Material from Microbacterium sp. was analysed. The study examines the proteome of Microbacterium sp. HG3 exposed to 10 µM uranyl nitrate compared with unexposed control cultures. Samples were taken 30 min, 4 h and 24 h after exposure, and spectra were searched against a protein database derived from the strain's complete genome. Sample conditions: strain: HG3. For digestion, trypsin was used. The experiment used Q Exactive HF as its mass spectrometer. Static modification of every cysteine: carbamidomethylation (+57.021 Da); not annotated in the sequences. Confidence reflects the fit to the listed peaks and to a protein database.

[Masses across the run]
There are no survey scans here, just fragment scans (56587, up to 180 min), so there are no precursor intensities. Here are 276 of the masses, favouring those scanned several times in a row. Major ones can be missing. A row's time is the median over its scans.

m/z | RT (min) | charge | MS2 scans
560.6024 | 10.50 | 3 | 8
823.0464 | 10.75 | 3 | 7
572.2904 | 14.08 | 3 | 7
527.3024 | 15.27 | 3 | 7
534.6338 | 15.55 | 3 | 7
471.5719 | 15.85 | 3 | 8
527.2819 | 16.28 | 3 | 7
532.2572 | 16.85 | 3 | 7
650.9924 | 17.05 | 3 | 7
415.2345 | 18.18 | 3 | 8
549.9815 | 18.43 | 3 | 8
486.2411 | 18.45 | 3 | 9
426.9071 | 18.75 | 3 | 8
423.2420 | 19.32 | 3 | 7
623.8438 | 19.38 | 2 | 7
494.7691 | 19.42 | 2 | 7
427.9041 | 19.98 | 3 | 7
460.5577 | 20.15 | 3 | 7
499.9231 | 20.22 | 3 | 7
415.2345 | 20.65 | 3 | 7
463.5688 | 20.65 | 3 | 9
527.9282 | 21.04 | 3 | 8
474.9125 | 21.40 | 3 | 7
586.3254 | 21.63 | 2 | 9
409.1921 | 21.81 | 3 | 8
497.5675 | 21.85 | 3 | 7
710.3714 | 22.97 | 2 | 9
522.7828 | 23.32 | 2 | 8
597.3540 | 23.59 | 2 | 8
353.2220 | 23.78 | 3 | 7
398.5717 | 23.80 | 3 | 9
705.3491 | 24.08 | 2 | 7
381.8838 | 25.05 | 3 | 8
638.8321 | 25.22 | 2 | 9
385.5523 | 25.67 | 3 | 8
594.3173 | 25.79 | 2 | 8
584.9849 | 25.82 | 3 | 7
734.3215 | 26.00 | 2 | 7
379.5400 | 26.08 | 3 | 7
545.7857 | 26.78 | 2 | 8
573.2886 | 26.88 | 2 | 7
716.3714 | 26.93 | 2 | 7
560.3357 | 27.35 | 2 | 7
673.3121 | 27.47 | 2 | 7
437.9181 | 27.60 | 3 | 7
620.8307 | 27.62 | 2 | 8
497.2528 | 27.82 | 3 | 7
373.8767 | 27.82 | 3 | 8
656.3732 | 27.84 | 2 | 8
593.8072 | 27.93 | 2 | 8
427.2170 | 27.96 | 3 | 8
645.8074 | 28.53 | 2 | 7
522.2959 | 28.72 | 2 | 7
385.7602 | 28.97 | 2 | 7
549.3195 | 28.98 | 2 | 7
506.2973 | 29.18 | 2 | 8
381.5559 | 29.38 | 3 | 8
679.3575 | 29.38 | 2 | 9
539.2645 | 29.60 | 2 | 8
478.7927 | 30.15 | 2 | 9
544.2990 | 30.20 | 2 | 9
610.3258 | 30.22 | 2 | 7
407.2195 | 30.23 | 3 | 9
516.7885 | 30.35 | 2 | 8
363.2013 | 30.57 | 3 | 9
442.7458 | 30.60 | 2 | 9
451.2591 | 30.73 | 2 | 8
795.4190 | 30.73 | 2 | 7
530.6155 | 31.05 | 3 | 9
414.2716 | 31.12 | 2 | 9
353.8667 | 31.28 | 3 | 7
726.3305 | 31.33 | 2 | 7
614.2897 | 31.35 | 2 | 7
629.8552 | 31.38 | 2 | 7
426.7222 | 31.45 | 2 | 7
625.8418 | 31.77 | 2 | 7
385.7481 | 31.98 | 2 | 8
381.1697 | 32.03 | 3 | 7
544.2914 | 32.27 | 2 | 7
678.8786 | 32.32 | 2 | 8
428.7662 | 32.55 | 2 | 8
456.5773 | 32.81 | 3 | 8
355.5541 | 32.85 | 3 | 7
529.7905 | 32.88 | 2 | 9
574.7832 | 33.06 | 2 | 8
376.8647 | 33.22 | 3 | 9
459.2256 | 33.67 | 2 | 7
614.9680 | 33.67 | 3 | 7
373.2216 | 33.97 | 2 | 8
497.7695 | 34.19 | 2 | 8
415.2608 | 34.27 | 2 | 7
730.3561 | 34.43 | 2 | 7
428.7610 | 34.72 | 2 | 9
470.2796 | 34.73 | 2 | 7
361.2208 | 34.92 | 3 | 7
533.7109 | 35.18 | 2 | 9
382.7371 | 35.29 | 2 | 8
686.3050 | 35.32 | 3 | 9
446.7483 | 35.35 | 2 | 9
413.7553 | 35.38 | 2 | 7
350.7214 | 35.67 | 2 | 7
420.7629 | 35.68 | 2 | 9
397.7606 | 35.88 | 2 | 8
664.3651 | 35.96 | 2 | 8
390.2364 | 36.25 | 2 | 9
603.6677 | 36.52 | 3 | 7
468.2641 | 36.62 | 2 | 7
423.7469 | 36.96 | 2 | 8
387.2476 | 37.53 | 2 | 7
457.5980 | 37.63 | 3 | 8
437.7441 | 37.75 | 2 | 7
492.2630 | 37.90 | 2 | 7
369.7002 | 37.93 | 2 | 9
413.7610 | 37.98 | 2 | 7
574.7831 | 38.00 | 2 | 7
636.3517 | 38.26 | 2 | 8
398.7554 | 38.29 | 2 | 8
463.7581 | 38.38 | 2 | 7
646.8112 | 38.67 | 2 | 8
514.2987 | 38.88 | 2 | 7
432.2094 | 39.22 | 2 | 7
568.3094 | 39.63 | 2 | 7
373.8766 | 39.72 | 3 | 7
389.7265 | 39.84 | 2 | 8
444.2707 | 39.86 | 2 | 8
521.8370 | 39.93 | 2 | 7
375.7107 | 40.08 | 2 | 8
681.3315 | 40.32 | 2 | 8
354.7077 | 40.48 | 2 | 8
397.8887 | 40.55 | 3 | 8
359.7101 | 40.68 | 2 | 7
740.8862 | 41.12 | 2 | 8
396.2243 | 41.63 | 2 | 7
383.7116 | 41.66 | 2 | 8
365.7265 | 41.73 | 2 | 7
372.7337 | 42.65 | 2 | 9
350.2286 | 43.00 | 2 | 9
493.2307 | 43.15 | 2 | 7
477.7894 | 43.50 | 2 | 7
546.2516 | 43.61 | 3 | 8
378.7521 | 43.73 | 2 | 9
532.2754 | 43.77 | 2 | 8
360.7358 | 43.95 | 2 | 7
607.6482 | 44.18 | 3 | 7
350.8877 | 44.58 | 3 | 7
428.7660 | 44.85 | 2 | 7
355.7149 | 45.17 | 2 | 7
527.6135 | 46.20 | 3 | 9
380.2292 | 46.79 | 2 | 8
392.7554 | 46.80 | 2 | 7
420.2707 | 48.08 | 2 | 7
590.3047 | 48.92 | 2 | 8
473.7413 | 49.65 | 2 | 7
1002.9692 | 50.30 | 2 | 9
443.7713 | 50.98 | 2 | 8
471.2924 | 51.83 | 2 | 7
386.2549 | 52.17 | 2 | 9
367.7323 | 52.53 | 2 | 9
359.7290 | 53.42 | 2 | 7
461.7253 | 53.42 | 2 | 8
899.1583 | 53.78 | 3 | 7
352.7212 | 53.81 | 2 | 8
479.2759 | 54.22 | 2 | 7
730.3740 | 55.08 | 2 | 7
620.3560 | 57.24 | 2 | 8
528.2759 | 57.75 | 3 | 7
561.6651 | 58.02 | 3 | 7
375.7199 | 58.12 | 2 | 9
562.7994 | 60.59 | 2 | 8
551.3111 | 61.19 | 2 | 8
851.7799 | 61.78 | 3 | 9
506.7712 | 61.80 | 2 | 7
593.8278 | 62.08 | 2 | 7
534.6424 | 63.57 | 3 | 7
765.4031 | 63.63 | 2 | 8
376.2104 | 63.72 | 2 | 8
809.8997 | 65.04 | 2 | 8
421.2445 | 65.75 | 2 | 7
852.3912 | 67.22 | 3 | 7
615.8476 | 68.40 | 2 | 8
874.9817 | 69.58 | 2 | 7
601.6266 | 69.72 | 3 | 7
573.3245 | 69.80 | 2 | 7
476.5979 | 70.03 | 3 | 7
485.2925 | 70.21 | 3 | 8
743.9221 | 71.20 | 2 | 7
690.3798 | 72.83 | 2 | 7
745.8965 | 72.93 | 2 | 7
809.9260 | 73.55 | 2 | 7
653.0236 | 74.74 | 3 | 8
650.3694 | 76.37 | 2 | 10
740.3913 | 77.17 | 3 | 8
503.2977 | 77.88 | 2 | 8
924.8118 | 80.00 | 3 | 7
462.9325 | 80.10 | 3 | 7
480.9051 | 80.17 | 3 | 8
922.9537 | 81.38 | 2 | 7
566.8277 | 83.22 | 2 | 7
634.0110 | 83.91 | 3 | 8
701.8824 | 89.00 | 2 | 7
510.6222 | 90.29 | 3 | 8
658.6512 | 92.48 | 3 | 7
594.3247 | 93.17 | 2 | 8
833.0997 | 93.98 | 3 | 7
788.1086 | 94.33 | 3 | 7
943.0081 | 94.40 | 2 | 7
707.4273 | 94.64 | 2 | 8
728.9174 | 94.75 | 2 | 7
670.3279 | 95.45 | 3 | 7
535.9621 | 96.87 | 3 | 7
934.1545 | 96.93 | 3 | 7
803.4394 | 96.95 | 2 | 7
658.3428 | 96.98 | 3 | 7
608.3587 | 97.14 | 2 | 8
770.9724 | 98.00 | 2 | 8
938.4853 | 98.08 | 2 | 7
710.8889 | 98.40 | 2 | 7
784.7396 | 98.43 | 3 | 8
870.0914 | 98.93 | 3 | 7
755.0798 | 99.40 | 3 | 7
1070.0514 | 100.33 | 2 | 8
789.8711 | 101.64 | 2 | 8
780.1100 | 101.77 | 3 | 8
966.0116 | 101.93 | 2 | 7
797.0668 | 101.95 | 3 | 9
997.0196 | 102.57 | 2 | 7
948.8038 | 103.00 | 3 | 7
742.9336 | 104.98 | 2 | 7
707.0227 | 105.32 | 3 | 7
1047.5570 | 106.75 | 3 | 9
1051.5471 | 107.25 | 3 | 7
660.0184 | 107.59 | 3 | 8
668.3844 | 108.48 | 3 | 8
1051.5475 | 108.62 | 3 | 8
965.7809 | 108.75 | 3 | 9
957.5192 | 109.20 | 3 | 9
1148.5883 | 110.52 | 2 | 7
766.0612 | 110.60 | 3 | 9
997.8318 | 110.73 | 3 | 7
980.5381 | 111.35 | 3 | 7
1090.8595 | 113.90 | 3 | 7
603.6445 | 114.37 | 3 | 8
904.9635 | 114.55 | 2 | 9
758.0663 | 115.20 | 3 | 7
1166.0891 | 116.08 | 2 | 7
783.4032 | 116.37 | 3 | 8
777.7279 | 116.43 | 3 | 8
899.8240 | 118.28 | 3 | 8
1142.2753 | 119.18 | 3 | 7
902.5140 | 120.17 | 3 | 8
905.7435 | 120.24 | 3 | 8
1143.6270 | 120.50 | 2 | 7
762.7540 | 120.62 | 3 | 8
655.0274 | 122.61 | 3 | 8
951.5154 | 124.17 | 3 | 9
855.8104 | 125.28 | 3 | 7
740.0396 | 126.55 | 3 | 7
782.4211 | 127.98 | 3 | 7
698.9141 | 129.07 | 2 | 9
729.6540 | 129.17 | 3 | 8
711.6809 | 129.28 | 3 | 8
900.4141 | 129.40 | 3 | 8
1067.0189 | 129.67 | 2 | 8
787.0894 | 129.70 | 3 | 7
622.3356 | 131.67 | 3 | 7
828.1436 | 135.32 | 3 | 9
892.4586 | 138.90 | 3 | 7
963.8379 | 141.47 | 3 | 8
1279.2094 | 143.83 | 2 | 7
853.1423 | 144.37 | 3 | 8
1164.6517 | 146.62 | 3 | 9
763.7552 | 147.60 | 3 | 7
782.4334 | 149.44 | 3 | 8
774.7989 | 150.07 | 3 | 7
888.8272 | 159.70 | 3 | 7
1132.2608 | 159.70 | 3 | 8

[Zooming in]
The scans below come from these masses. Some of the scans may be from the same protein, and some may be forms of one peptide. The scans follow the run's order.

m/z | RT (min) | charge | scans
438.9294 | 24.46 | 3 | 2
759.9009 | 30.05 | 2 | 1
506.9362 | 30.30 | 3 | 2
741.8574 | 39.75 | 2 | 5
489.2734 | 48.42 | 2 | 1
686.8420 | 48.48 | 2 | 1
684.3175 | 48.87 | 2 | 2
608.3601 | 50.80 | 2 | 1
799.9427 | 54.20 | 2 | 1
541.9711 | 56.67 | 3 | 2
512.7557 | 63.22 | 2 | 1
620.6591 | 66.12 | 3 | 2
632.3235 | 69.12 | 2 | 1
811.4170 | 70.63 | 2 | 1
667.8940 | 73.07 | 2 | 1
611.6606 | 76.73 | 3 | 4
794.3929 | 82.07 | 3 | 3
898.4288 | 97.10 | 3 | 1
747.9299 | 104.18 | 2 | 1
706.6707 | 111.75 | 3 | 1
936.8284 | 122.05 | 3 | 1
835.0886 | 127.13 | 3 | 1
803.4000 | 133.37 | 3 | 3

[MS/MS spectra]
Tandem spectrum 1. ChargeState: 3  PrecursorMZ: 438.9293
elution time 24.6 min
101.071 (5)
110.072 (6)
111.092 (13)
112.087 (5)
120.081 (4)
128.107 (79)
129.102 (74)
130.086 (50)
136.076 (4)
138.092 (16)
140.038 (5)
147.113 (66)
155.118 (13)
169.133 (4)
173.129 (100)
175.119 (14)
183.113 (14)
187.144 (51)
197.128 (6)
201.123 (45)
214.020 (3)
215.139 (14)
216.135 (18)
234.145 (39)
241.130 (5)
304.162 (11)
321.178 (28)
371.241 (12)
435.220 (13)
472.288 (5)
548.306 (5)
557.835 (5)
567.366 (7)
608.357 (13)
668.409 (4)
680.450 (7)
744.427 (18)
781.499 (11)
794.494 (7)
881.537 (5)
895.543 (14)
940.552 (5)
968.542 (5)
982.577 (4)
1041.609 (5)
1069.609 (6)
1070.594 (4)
Putative peptide: VTLTRPVLNSSK (prob. 50%); or VTLTRPVINSSK (prob. 50%)
Fragment matches for the leading candidate:
mz,ion
112.087,immonium R-NH3
129.102,y_1-H2O
130.086,y_1-NH3
147.113,y_1
169.133,int. PV-CO
173.129,a_2
183.113,b_2-H2O
187.144,int. TL-CO
197.128,int. PV
201.123,b_2
215.139,int. TL
216.135,y_2-H2O
234.145,y_2
321.178,y_3
371.241,int. LTR
435.220,y_4
472.288,int. TLTR
548.306,y_5
557.835,y_10++
608.357,y_11++
668.409,b_6
744.427,y_7

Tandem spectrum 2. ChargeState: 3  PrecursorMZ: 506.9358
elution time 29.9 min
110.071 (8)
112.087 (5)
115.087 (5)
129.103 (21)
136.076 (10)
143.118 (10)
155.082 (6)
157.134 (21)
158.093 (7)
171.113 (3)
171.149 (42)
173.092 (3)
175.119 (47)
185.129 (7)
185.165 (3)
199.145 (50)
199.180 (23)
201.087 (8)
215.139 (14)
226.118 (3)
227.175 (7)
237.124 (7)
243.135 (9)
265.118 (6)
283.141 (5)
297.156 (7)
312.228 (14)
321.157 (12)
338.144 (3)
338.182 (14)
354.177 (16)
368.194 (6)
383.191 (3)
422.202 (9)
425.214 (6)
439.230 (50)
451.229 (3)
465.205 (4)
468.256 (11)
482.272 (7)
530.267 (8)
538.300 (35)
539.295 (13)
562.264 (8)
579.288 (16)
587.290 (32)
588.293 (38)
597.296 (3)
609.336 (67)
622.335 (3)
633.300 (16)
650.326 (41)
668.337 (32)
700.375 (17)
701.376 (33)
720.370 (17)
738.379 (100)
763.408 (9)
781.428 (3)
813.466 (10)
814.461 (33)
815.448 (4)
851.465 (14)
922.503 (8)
Putative peptide: EGKGPQAIEAVTYR (prob. 99%)
Fragment matches:
mz,ion
112.087,immonium R-NH3
136.076,immonium Y
143.118,int. AV-CO
155.082,int. GP
157.134,int. AI-CO
158.093,y_1-NH3
171.113,int. AV
173.092,int. EA-CO
175.119,y_1
185.129,int. AI
201.087,int. EA
215.139,int. IE-CO
226.118,b_5-H2O++
237.124,int. TY-CO
243.135,int. IE
265.118,int. TY
283.141,int. GPQ
297.156,b_3-H2O
321.157,y_2-NH3
338.182,y_2
354.177,b_4-H2O
422.202,y_3-NH3
439.230,y_3
451.229,b_5-H2O
538.300,y_4
579.288,b_6-H2O
597.296,b_6
609.336,y_5
650.326,b_7-H2O
668.337,b_7
720.370,y_6-H2O
738.379,y_6
763.408,b_8-H2O
781.428,b_8
851.465,y_7
922.503,y_8
Likely also present: VVIIGSGPNR/2 at m/z 506.30, with b_2 199.145, b_3 312.228, y_5 530.267, y_6 587.290, y_7 700.375

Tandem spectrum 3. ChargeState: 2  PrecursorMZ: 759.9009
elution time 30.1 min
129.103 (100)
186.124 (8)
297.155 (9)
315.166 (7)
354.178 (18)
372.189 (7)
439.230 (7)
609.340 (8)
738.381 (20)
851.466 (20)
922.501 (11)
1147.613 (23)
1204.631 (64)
Same neutral mass as scan 2, at another charge and at about the same time. Shared peaks include scan 2's y_3, y_5, y_6, y_7 and y_8.
Putative peptide: EGKGPQAIEAVTYR (prob. 99%)
Fragment matches:
mz,ion
186.124,int. GK
297.155,b_3-H2O
315.166,b_3
354.178,b_4-H2O
372.189,b_4
439.230,y_3
609.340,y_5
738.381,y_6
851.466,y_7
922.501,y_8
1147.613,y_10
1204.631,y_11

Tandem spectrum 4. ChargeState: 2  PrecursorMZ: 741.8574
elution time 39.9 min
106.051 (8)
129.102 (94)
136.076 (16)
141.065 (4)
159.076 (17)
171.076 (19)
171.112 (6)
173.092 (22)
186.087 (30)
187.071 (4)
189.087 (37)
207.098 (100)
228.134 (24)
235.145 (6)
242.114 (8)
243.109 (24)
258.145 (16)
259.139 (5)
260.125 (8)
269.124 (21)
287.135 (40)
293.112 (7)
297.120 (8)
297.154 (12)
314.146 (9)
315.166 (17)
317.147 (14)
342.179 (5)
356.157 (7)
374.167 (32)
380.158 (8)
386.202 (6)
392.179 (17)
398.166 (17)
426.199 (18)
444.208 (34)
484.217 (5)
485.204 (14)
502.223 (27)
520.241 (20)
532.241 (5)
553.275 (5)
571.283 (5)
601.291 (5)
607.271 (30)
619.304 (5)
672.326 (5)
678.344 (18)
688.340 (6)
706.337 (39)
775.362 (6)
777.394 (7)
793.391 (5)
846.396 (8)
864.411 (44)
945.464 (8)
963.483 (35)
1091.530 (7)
Putative peptide: DAKEYVSAVQGGATS (prob. 99%)
Fragment matches:
mz,ion
106.051,y_1
136.076,immonium Y
159.076,a_2
171.112,int. AV
173.092,int. AT
186.087,int. QG
187.071,b_2
189.087,y_2-H2O
207.098,y_2
228.134,int. VQ
243.109,int. QGG
258.145,int. KE
260.125,y_3-H2O
287.135,int. GGAT
293.112,int. EY
297.154,b_3-H2O
314.146,int. QGGA
315.166,b_3
317.147,y_4-H2O
342.179,int. VQGG
374.167,y_5-H2O
386.202,int. SAVQ
392.179,y_5
426.199,b_4-H2O
444.208,b_4
502.223,y_6-H2O
520.241,y_6
601.291,y_7-H2O
607.271,b_5
619.304,y_7
672.326,y_8-H2O
678.344,a_6
688.340,b_6-H2O
706.337,b_6
775.362,b_7-H2O
846.396,b_8-H2O
864.411,b_8
945.464,b_9-H2O
963.483,b_9
1091.530,b_10

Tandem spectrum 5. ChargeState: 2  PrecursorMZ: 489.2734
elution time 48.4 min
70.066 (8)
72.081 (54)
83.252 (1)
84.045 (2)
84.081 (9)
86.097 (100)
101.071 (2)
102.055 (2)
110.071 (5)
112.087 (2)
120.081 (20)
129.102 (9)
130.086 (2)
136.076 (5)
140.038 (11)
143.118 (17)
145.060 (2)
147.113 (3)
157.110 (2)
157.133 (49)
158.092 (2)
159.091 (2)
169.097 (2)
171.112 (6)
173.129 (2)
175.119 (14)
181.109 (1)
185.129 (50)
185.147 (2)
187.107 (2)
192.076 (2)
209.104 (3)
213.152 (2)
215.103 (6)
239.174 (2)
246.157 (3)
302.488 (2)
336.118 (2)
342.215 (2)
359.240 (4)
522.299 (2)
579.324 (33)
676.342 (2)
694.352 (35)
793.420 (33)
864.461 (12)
Putative peptide: LAVDGYLAR (prob. 75%); or IAVDGYLAR (prob. 25%)
Fragment matches for the leading candidate:
mz,ion
72.081,immonium V
86.097,immonium L/I
112.087,immonium R-NH3
136.076,immonium Y
143.118,int. AV-CO
157.110,y_1-H2O
157.133,a_2
158.092,y_1-NH3
171.112,int. AV
175.119,y_1
185.129,b_2
187.107,int. VD-CO
215.103,int. VD
246.157,y_2
336.118,int. DGY
342.215,y_3-NH3
359.240,y_3
522.299,y_4
579.324,y_5
676.342,y_6-H2O
694.352,y_6
793.420,y_7
864.461,y_8

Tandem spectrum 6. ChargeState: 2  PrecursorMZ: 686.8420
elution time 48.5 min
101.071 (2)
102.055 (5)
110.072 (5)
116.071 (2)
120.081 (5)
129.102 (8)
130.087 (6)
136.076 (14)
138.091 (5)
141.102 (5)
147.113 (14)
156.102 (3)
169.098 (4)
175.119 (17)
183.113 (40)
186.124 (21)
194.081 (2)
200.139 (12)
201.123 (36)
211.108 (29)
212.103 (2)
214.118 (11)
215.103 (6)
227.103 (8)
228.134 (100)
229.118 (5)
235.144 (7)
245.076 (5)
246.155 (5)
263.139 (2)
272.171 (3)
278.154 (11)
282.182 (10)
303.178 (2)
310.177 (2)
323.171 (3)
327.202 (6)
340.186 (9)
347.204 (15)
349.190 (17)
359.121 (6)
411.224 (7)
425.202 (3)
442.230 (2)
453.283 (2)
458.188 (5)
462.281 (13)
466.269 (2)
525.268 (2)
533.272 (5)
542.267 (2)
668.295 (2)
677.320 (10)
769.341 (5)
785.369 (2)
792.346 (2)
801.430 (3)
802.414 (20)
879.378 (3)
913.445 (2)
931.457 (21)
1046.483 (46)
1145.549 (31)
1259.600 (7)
Putative peptide: LNVDENPELAMK (prob. 99%)
Fragment matches:
mz,ion
102.055,immonium E
129.102,y_1-H2O
130.087,y_1-NH3
147.113,y_1
186.124,int. NV-CO
200.139,a_2
211.108,b_2-NH3
212.103,int. NP
214.118,int. NV
215.103,int. VD
227.103,int. PE
228.134,b_2
245.076,int. DE
278.154,y_2
310.177,b_3-NH3
327.202,b_3
340.186,int. PEL
349.190,y_3
359.121,int. DEN
411.224,int. PELA
425.202,b_4-NH3
442.230,b_4
458.188,int. NVDE
542.267,int. PELAM
668.295,b_6-NH3
802.414,y_7
913.445,y_8-H2O
931.457,y_8
1046.483,y_9
1145.549,y_10
1259.600,y_11

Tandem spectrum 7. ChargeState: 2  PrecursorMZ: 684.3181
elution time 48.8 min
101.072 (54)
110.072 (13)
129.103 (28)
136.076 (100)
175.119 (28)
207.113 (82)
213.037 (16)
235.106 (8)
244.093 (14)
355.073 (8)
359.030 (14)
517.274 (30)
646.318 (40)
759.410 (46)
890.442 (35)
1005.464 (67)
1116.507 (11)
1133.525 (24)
Putative peptide: AYQDMLEVNER (prob. 99%)
Fragment matches:
mz,ion
101.072,immonium Q
136.076,immonium Y
175.119,y_1
207.113,a_2
235.106,b_2
244.093,int. QD
517.274,y_4
646.318,y_5
759.410,y_6
890.442,y_7
1005.464,y_8
1116.507,y_9-NH3
1133.525,y_9

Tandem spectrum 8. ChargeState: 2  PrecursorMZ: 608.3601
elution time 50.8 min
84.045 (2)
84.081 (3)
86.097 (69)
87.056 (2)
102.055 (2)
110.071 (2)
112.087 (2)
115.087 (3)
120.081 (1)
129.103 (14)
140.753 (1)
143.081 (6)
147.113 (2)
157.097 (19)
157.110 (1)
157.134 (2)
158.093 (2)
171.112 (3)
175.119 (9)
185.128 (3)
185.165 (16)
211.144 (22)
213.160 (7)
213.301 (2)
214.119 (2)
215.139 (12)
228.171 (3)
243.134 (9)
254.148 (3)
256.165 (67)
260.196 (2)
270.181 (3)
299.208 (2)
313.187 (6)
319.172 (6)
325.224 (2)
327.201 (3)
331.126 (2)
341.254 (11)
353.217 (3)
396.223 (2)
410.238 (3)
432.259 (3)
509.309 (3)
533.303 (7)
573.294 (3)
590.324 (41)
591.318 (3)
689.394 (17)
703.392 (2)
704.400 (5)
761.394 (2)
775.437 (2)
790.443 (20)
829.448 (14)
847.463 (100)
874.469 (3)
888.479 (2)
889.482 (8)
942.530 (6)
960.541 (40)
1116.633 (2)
Putative peptide: VGVIGTVGTIGSR (prob. 90%)
Fragment matches:
mz,ion
86.097,immonium L/I
112.087,immonium R-NH3
129.103,a_2
157.097,b_2
157.110,y_1-H2O
158.093,y_1-NH3
171.112,int. IG
175.119,y_1
185.165,int. VI-CO
213.160,int. VI
215.139,int. TI
228.171,a_3
256.165,b_3
270.181,int. GVI
319.172,y_3
327.201,int. GVIG
432.259,y_4
509.309,b_6-H2O
533.303,y_5
573.294,y_6-NH3
590.324,y_6
689.394,y_7
790.443,y_8
829.448,y_9-H2O
847.463,y_9
942.530,y_10-H2O
960.541,y_10
1116.633,y_12

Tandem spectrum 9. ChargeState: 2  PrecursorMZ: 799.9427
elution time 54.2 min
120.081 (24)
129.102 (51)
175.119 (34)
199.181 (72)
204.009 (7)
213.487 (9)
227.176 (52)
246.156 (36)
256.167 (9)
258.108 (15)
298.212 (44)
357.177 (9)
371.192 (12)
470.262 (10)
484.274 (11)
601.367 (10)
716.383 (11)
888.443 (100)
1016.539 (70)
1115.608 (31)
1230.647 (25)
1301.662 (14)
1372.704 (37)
Putative peptide: ILAADVKGDDLLEAR (prob. 99%)
Fragment matches:
mz,ion
175.119,y_1
199.181,a_2
227.176,b_2
246.156,y_2
256.167,int. LAA
258.108,int. AAD
298.212,b_3
357.177,int. AADV
371.192,int. LAAD
484.274,b_5
601.367,y_5
888.443,y_8
1016.539,y_9
1115.608,y_10
1301.662,y_12
1372.704,y_13

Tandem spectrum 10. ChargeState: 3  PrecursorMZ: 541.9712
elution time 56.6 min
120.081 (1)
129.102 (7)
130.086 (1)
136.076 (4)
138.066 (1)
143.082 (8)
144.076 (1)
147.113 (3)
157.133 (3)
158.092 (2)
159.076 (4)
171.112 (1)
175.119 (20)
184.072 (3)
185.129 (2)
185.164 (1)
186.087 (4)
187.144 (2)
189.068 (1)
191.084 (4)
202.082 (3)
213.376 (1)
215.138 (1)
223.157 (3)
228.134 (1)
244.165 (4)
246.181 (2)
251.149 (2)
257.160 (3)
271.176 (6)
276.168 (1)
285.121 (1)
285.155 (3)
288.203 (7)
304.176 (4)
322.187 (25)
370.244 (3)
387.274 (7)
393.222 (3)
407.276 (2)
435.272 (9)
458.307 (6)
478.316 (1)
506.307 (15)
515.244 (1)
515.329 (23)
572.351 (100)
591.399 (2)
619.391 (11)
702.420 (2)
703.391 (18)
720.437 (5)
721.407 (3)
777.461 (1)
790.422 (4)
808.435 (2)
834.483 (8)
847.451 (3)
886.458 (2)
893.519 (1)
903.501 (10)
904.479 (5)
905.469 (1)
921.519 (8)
Putative peptide: IAHIALTGGSMGGAVLR (prob. 50%); or LAHIALTGGSMGGAVLR (prob. 50%)
Fragment matches for the leading candidate:
mz,ion
157.133,a_2
158.092,y_1-NH3
159.076,int. TG
171.112,int. AV
175.119,y_1
184.072,int. GGS-H2O
185.129,b_2
186.087,int. GGA
187.144,int. LT-CO
189.068,int. MG
202.082,int. GGS
215.138,int. LT
223.157,int. HI-CO
228.134,int. GAV
251.149,int. HI
271.176,y_2-NH3
285.155,int. GGAV
288.203,y_2
304.176,b_3-H2O
322.187,b_3
370.244,y_3-NH3
387.274,y_3
393.222,int. AHIA
407.276,a_4
435.272,b_4
458.307,y_4
478.316,a_5
506.307,b_5
515.329,y_5
572.351,y_6
591.399,a_6
619.391,b_6
703.391,y_7
720.437,b_7
777.461,b_8
790.422,y_8
834.483,b_9
847.451,y_9
886.458,y_10-H2O
893.519,a_10
903.501,b_10-H2O
921.519,b_10

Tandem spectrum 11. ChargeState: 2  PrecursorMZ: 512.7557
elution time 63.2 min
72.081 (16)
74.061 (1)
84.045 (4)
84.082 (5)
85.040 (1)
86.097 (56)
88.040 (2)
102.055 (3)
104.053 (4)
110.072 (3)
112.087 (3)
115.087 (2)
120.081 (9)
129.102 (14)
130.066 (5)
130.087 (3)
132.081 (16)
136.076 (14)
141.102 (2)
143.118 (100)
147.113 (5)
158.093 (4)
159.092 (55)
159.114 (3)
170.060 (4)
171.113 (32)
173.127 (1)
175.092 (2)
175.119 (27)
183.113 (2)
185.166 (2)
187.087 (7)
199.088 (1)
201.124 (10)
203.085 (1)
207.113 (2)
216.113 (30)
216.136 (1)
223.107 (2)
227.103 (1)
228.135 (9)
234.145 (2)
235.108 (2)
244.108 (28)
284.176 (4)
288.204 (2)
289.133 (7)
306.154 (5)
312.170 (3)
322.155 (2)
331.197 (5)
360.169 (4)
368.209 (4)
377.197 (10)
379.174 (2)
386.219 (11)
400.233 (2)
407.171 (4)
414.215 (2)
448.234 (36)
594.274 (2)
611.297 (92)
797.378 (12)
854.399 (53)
Putative peptide: GLGWYAAMR (prob. 99%)
Fragment matches:
mz,ion
86.097,immonium L/I
104.053,immonium M
112.087,immonium R-NH3
136.076,immonium Y
143.118,a_2
158.093,y_1-NH3
159.092,immonium W
171.113,b_2
175.092,int. AM-CO
175.119,y_1
203.085,int. AM
207.113,int. YA-CO
216.113,int. GW-CO
228.135,b_3
235.108,int. YA
244.108,int. GW
289.133,y_2-NH3
360.169,y_3-NH3
377.197,y_3
386.219,a_4
407.171,int. GWY
414.215,b_4
448.234,y_4
594.274,y_5-NH3
611.297,y_5
797.378,y_6
854.399,y_7

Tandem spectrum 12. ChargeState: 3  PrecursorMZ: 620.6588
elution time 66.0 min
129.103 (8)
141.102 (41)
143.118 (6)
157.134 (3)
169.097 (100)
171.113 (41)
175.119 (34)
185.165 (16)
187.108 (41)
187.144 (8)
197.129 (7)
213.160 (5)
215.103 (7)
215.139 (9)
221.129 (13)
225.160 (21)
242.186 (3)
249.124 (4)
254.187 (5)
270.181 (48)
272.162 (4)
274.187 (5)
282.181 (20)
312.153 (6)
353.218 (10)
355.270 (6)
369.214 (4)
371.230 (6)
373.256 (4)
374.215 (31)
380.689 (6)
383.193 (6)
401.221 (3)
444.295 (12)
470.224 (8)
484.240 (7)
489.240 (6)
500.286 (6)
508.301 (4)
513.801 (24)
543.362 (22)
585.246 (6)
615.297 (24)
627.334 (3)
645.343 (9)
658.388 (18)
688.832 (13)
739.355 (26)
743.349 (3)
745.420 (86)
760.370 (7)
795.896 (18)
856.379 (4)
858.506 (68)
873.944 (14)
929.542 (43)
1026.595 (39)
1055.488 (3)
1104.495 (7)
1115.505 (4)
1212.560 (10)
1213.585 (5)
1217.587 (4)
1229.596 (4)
Putative peptide: IGVITFPGSLDDRDAQR (prob. 99%)
Fragment matches:
mz,ion
143.118,a_2
171.113,b_2
175.119,y_1
242.186,a_3
270.181,b_3
371.230,int. GVIT
374.215,y_3
380.689,y_6++
470.224,int. PGSLD
489.240,y_4
615.297,y_11++
627.334,y_5-H2O
645.343,y_5
688.832,y_12++
739.355,y_13++
743.349,y_6-NH3
760.370,y_6
795.896,y_14++
873.944,y_16++
1115.505,y_10-NH3
1212.560,y_11-NH3
1229.596,y_11

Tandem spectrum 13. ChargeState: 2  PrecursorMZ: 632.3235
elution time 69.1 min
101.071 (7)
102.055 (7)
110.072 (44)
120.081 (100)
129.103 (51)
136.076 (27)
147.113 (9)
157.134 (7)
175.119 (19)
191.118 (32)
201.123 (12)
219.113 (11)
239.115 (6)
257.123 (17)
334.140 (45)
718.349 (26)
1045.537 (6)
Putative peptide: FADLVYQAVHT (prob. 90%)
Fragment matches:
mz,ion
101.071,immonium Q
102.055,y_1-H2O
110.072,immonium H
120.081,immonium F
136.076,immonium Y
191.118,a_2
219.113,b_2
239.115,y_2-H2O
257.123,y_2
334.140,b_3
718.349,y_6
1045.537,y_9

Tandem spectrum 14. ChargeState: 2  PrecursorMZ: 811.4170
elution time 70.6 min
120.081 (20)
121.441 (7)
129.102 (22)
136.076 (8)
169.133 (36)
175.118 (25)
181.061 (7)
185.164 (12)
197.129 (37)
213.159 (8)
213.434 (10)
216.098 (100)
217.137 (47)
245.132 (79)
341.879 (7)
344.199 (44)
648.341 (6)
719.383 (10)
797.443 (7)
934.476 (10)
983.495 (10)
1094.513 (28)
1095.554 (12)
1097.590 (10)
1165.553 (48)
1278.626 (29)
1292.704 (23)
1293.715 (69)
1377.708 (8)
Putative peptide: MLVIACNTASAAMLR (prob. 99%)
Fragment matches:
mz,ion
175.118,y_1
185.164,int. LV-CO
213.159,int. LV
216.098,int. NT
217.137,a_2
245.132,b_2
344.199,b_3
648.341,y_6
719.383,y_7
934.476,y_9
1094.513,y_10
1165.553,y_11
1278.626,y_12
1377.708,y_13

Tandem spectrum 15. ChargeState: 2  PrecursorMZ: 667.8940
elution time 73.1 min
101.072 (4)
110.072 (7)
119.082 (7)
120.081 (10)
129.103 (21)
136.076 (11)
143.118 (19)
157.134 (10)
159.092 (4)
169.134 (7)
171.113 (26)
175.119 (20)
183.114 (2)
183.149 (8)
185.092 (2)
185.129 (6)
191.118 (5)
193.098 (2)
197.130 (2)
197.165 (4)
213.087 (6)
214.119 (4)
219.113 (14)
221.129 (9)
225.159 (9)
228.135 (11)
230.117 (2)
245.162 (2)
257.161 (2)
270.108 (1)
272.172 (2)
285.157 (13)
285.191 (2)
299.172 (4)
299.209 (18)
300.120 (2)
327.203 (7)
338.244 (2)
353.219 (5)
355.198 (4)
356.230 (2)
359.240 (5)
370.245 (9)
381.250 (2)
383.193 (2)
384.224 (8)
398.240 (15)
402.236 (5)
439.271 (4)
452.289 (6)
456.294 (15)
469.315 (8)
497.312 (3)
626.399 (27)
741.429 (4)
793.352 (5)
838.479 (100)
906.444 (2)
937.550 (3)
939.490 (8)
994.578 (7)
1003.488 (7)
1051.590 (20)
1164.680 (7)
Putative peptide: AVLGGVPDGIPLAR (prob. 99%)
Fragment matches:
mz,ion
143.118,a_2
157.134,int. LA-CO
169.134,int. VP-CO
171.113,b_2
175.119,y_1
185.092,int. PD-CO
185.129,int. LA
197.130,int. VP
213.087,int. PD
214.119,int. GGV
228.135,int. LGG
270.108,int. PDG
327.203,int. VLGG
359.240,y_3
370.245,a_5
381.250,int. GIPL
383.193,int. PDGI
398.240,b_5
439.271,y_4-NH3
456.294,y_4
469.315,a_6
497.312,b_6
626.399,y_6
741.429,y_7
838.479,y_8
937.550,y_9
994.578,y_10
1051.590,y_11
1164.680,y_12

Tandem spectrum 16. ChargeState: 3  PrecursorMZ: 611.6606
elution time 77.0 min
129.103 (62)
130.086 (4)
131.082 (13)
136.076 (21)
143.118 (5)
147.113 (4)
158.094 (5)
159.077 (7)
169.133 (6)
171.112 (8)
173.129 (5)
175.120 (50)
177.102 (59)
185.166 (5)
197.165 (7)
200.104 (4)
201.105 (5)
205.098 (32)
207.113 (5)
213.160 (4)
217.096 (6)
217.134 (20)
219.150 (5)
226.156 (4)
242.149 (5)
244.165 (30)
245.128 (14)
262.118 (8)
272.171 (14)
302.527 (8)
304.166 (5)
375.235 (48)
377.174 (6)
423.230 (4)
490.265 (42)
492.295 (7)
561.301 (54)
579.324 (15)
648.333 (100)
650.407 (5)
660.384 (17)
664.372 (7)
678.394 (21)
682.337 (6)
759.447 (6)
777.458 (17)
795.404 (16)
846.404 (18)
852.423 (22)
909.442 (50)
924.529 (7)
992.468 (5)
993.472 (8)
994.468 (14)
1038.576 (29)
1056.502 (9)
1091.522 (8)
Putative peptide: LGAIHSVVFGGFSADSLR (prob. 99%)
Fragment matches:
mz,ion
131.082,int. SA-CO
143.118,a_2
158.094,y_1-NH3
159.077,int. SA
171.112,b_2
175.120,y_1
177.102,int. FG-CO
205.098,int. FG
242.149,b_3
262.118,int. FGG
304.166,int. VFG
375.235,y_3
490.265,y_4
492.295,b_5
561.301,y_5
579.324,b_6
648.333,y_6
660.384,b_7-H2O
678.394,b_7
759.447,b_8-H2O
777.458,b_8
795.404,y_7
852.423,y_8
909.442,y_9
924.529,b_9
1038.576,b_11
1056.502,y_10

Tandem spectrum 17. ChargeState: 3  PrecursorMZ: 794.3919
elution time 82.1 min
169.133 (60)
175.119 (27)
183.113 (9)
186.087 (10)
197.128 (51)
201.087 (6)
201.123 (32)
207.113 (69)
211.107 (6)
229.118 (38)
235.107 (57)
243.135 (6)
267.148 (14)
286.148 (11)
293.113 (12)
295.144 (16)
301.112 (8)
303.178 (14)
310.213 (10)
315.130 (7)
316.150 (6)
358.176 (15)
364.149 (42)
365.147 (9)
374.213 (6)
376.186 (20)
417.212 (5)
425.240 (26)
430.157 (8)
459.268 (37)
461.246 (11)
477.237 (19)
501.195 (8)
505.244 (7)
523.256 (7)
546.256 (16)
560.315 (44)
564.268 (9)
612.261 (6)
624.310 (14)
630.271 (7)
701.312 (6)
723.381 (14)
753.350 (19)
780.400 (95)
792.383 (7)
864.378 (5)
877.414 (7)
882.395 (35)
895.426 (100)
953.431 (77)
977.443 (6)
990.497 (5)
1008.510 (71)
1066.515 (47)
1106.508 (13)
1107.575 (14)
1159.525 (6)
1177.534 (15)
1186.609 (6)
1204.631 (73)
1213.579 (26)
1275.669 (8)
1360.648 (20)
Putative peptide: AYELSLDGQEAPVIDGYTGVQR (prob. 99%)
Fragment matches:
mz,ion
169.133,int. PV-CO
175.119,y_1
183.113,int. LS-H2O
186.087,int. GQ
197.128,int. PV
201.087,int. EA
201.123,int. LS
207.113,a_2
229.118,int. LD
235.107,b_2
243.135,int. EL
286.148,y_2-NH3
293.113,int. YE
301.112,int. DGQ
303.178,y_2
310.213,int. PVI
315.130,int. GQE
316.150,int. SLD
364.149,b_3
425.240,int. PVID
430.157,int. DGQE
459.268,y_4
477.237,b_4
546.256,b_5-H2O
560.315,y_5
564.268,b_5
723.381,y_6
780.400,y_7
792.383,b_7
877.414,y_8-H2O
895.426,y_8
990.497,y_9-H2O
1008.510,y_9
1106.508,b_10
1107.575,y_10
1159.525,b_11-H2O
1177.534,b_11
1186.609,y_11-H2O
1204.631,y_11
1275.669,y_12

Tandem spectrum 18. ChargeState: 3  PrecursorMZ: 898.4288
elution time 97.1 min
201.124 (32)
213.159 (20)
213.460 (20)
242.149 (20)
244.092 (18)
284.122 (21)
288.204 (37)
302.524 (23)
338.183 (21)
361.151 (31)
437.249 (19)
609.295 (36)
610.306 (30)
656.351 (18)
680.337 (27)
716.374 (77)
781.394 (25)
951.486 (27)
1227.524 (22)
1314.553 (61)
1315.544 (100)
Putative peptide: GAISYVMGEGVTLVSSDDETAGDVYR selected as M+2 (prob. 90%)
Fragment matches:
mz,ion
242.149,b_3
244.092,int. GEG
338.183,y_2
437.249,y_3
609.295,y_5
680.337,y_6
781.394,y_7
1227.524,y_11
1314.553,y_12

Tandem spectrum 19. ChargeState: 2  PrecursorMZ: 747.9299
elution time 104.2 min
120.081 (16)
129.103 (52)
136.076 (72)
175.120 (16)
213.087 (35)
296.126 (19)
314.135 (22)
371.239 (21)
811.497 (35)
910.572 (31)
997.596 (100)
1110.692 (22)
Putative peptide: PDTALSVLDLVPVR (prob. 99%)
Fragment matches:
mz,ion
175.120,y_1
213.087,b_2
296.126,b_3-H2O
314.135,b_3
371.239,y_3
811.497,y_7
910.572,y_8
997.596,y_9
1110.692,y_10

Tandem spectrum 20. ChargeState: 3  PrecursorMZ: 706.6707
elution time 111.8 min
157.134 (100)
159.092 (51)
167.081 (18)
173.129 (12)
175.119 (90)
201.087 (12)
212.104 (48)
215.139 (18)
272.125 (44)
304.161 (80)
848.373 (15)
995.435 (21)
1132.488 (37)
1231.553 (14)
Putative peptide: AAEIDWSLVHFWWGDER selected as M+1 (prob. 80%); or VGDIDWSLVHFWWGDER selected as M+1 (prob. 5%)
Fragment matches for the leading candidate:
mz,ion
159.092,immonium W
175.119,y_1
201.087,int. AE
272.125,b_3
304.161,y_2
848.373,y_6
995.435,y_7
1132.488,y_8
1231.553,y_9

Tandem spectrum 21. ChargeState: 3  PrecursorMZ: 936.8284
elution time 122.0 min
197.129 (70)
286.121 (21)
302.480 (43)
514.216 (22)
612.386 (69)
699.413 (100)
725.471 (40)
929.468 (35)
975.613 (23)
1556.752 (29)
Putative peptide: GMPVLGICNGFQM(ox)LVEAHLLPGGLIR (prob. 55%); or something else (prob. 45%)
Fragment matches:
mz,ion
286.121,b_3
612.386,y_6
725.471,y_7
975.613,y_9

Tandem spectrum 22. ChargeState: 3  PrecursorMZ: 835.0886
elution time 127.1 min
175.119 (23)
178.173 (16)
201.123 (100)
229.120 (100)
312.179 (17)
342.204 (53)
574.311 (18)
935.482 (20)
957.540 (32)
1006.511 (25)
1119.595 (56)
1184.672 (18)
Putative peptide: DILAGVEAEDDAAILAFDVYVHR selected as M+1 (prob. 90%)
Fragment matches:
mz,ion
175.119,y_1
201.123,a_2
229.120,b_2
312.179,y_2
342.204,b_3
574.311,y_4
935.482,y_7
1006.511,y_8
1119.595,y_9

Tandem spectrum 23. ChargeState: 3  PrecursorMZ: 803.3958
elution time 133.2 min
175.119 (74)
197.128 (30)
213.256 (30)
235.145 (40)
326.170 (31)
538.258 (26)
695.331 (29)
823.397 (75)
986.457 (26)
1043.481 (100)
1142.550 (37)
Putative peptide: YVGFDIPVEFVVGYGLDYAER (prob. 90%)
Fragment matches:
mz,ion
175.119,y_1
197.128,int. PV
235.145,a_2
326.170,int. DIP
538.258,y_4
695.331,b_6
823.397,y_7
986.457,y_8
1043.481,y_9
1142.550,y_10

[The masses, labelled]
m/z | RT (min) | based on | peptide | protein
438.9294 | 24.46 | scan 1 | VTLTRPVLNSSK (I or L uncertain) | pgl
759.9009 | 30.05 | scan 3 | EGKGPQAIEAVTYR | -
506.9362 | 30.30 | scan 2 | EGKGPQAIEAVTYR | -
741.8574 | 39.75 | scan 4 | DAKEYVSAVQGGATS | -
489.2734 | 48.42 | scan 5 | LAVDGYLAR (I or L uncertain) | DUF445 domain-containing protein (A0AAJ5SLR3)
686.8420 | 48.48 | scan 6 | LNVDENPELAMK | trxA
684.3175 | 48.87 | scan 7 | AYQDMLEVNER | murI
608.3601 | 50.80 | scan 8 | VGVIGTVGTIGSR | murI
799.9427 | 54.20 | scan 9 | ILAADVKGDDLLEAR | -
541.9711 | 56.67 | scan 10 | IAHIALTGGSMGGAVLR (I or L uncertain) | pgl
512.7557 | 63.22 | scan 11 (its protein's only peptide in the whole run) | GLGWYAAMR | Membrane protein (A0A147F141) (rests on one peptide)
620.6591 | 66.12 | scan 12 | IGVITFPGSLDDRDAQR | purQ
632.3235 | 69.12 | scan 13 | FADLVYQAVHT | -
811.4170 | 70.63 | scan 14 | MLVIACNTASAAMLR | murI
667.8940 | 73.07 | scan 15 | AVLGGVPDGIPLAR | Alpha/beta hydrolase (A0ACD4B601)
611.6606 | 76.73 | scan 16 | LGAIHSVVFGGFSADSLR | -
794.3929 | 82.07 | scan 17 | AYELSLDGQEAPVIDGYTGVQR | -
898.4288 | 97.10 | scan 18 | GAISYVMGEGVTLVSSDDETAGDVYR selected as M+2 | murI
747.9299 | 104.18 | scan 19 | PDTALSVLDLVPVR | -
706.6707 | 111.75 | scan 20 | AAEIDWSLVHFWWGDER selected as M+1 (uncertain) | pgl, if the peptide is right
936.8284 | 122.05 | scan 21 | GMPVLGICNGFQM(ox)LVEAHLLPGGLIR (uncertain) | purQ, if the peptide is right
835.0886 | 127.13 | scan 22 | DILAGVEAEDDAAILAFDVYVHR selected as M+1 | -
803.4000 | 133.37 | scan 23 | YVGFDIPVEFVVGYGLDYAER | -

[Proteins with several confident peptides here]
- Scans 1 and 10: 2 peptides of 6-phosphogluconolactonase (pgl, A0AAD3X5S5, Microbacterium maritypicum). These scans cover residues 43-59 and 192-203 of its 262 residues. Scan 20 may belong here too.
- Scans 7, 8, 14 and 18: 4 peptides of Glutamate racemase (murI, A0ACD4BA24, Microbacterium maritypicum). These scans cover residues 68-82, 112-135 and 191-216 of its 276 residues.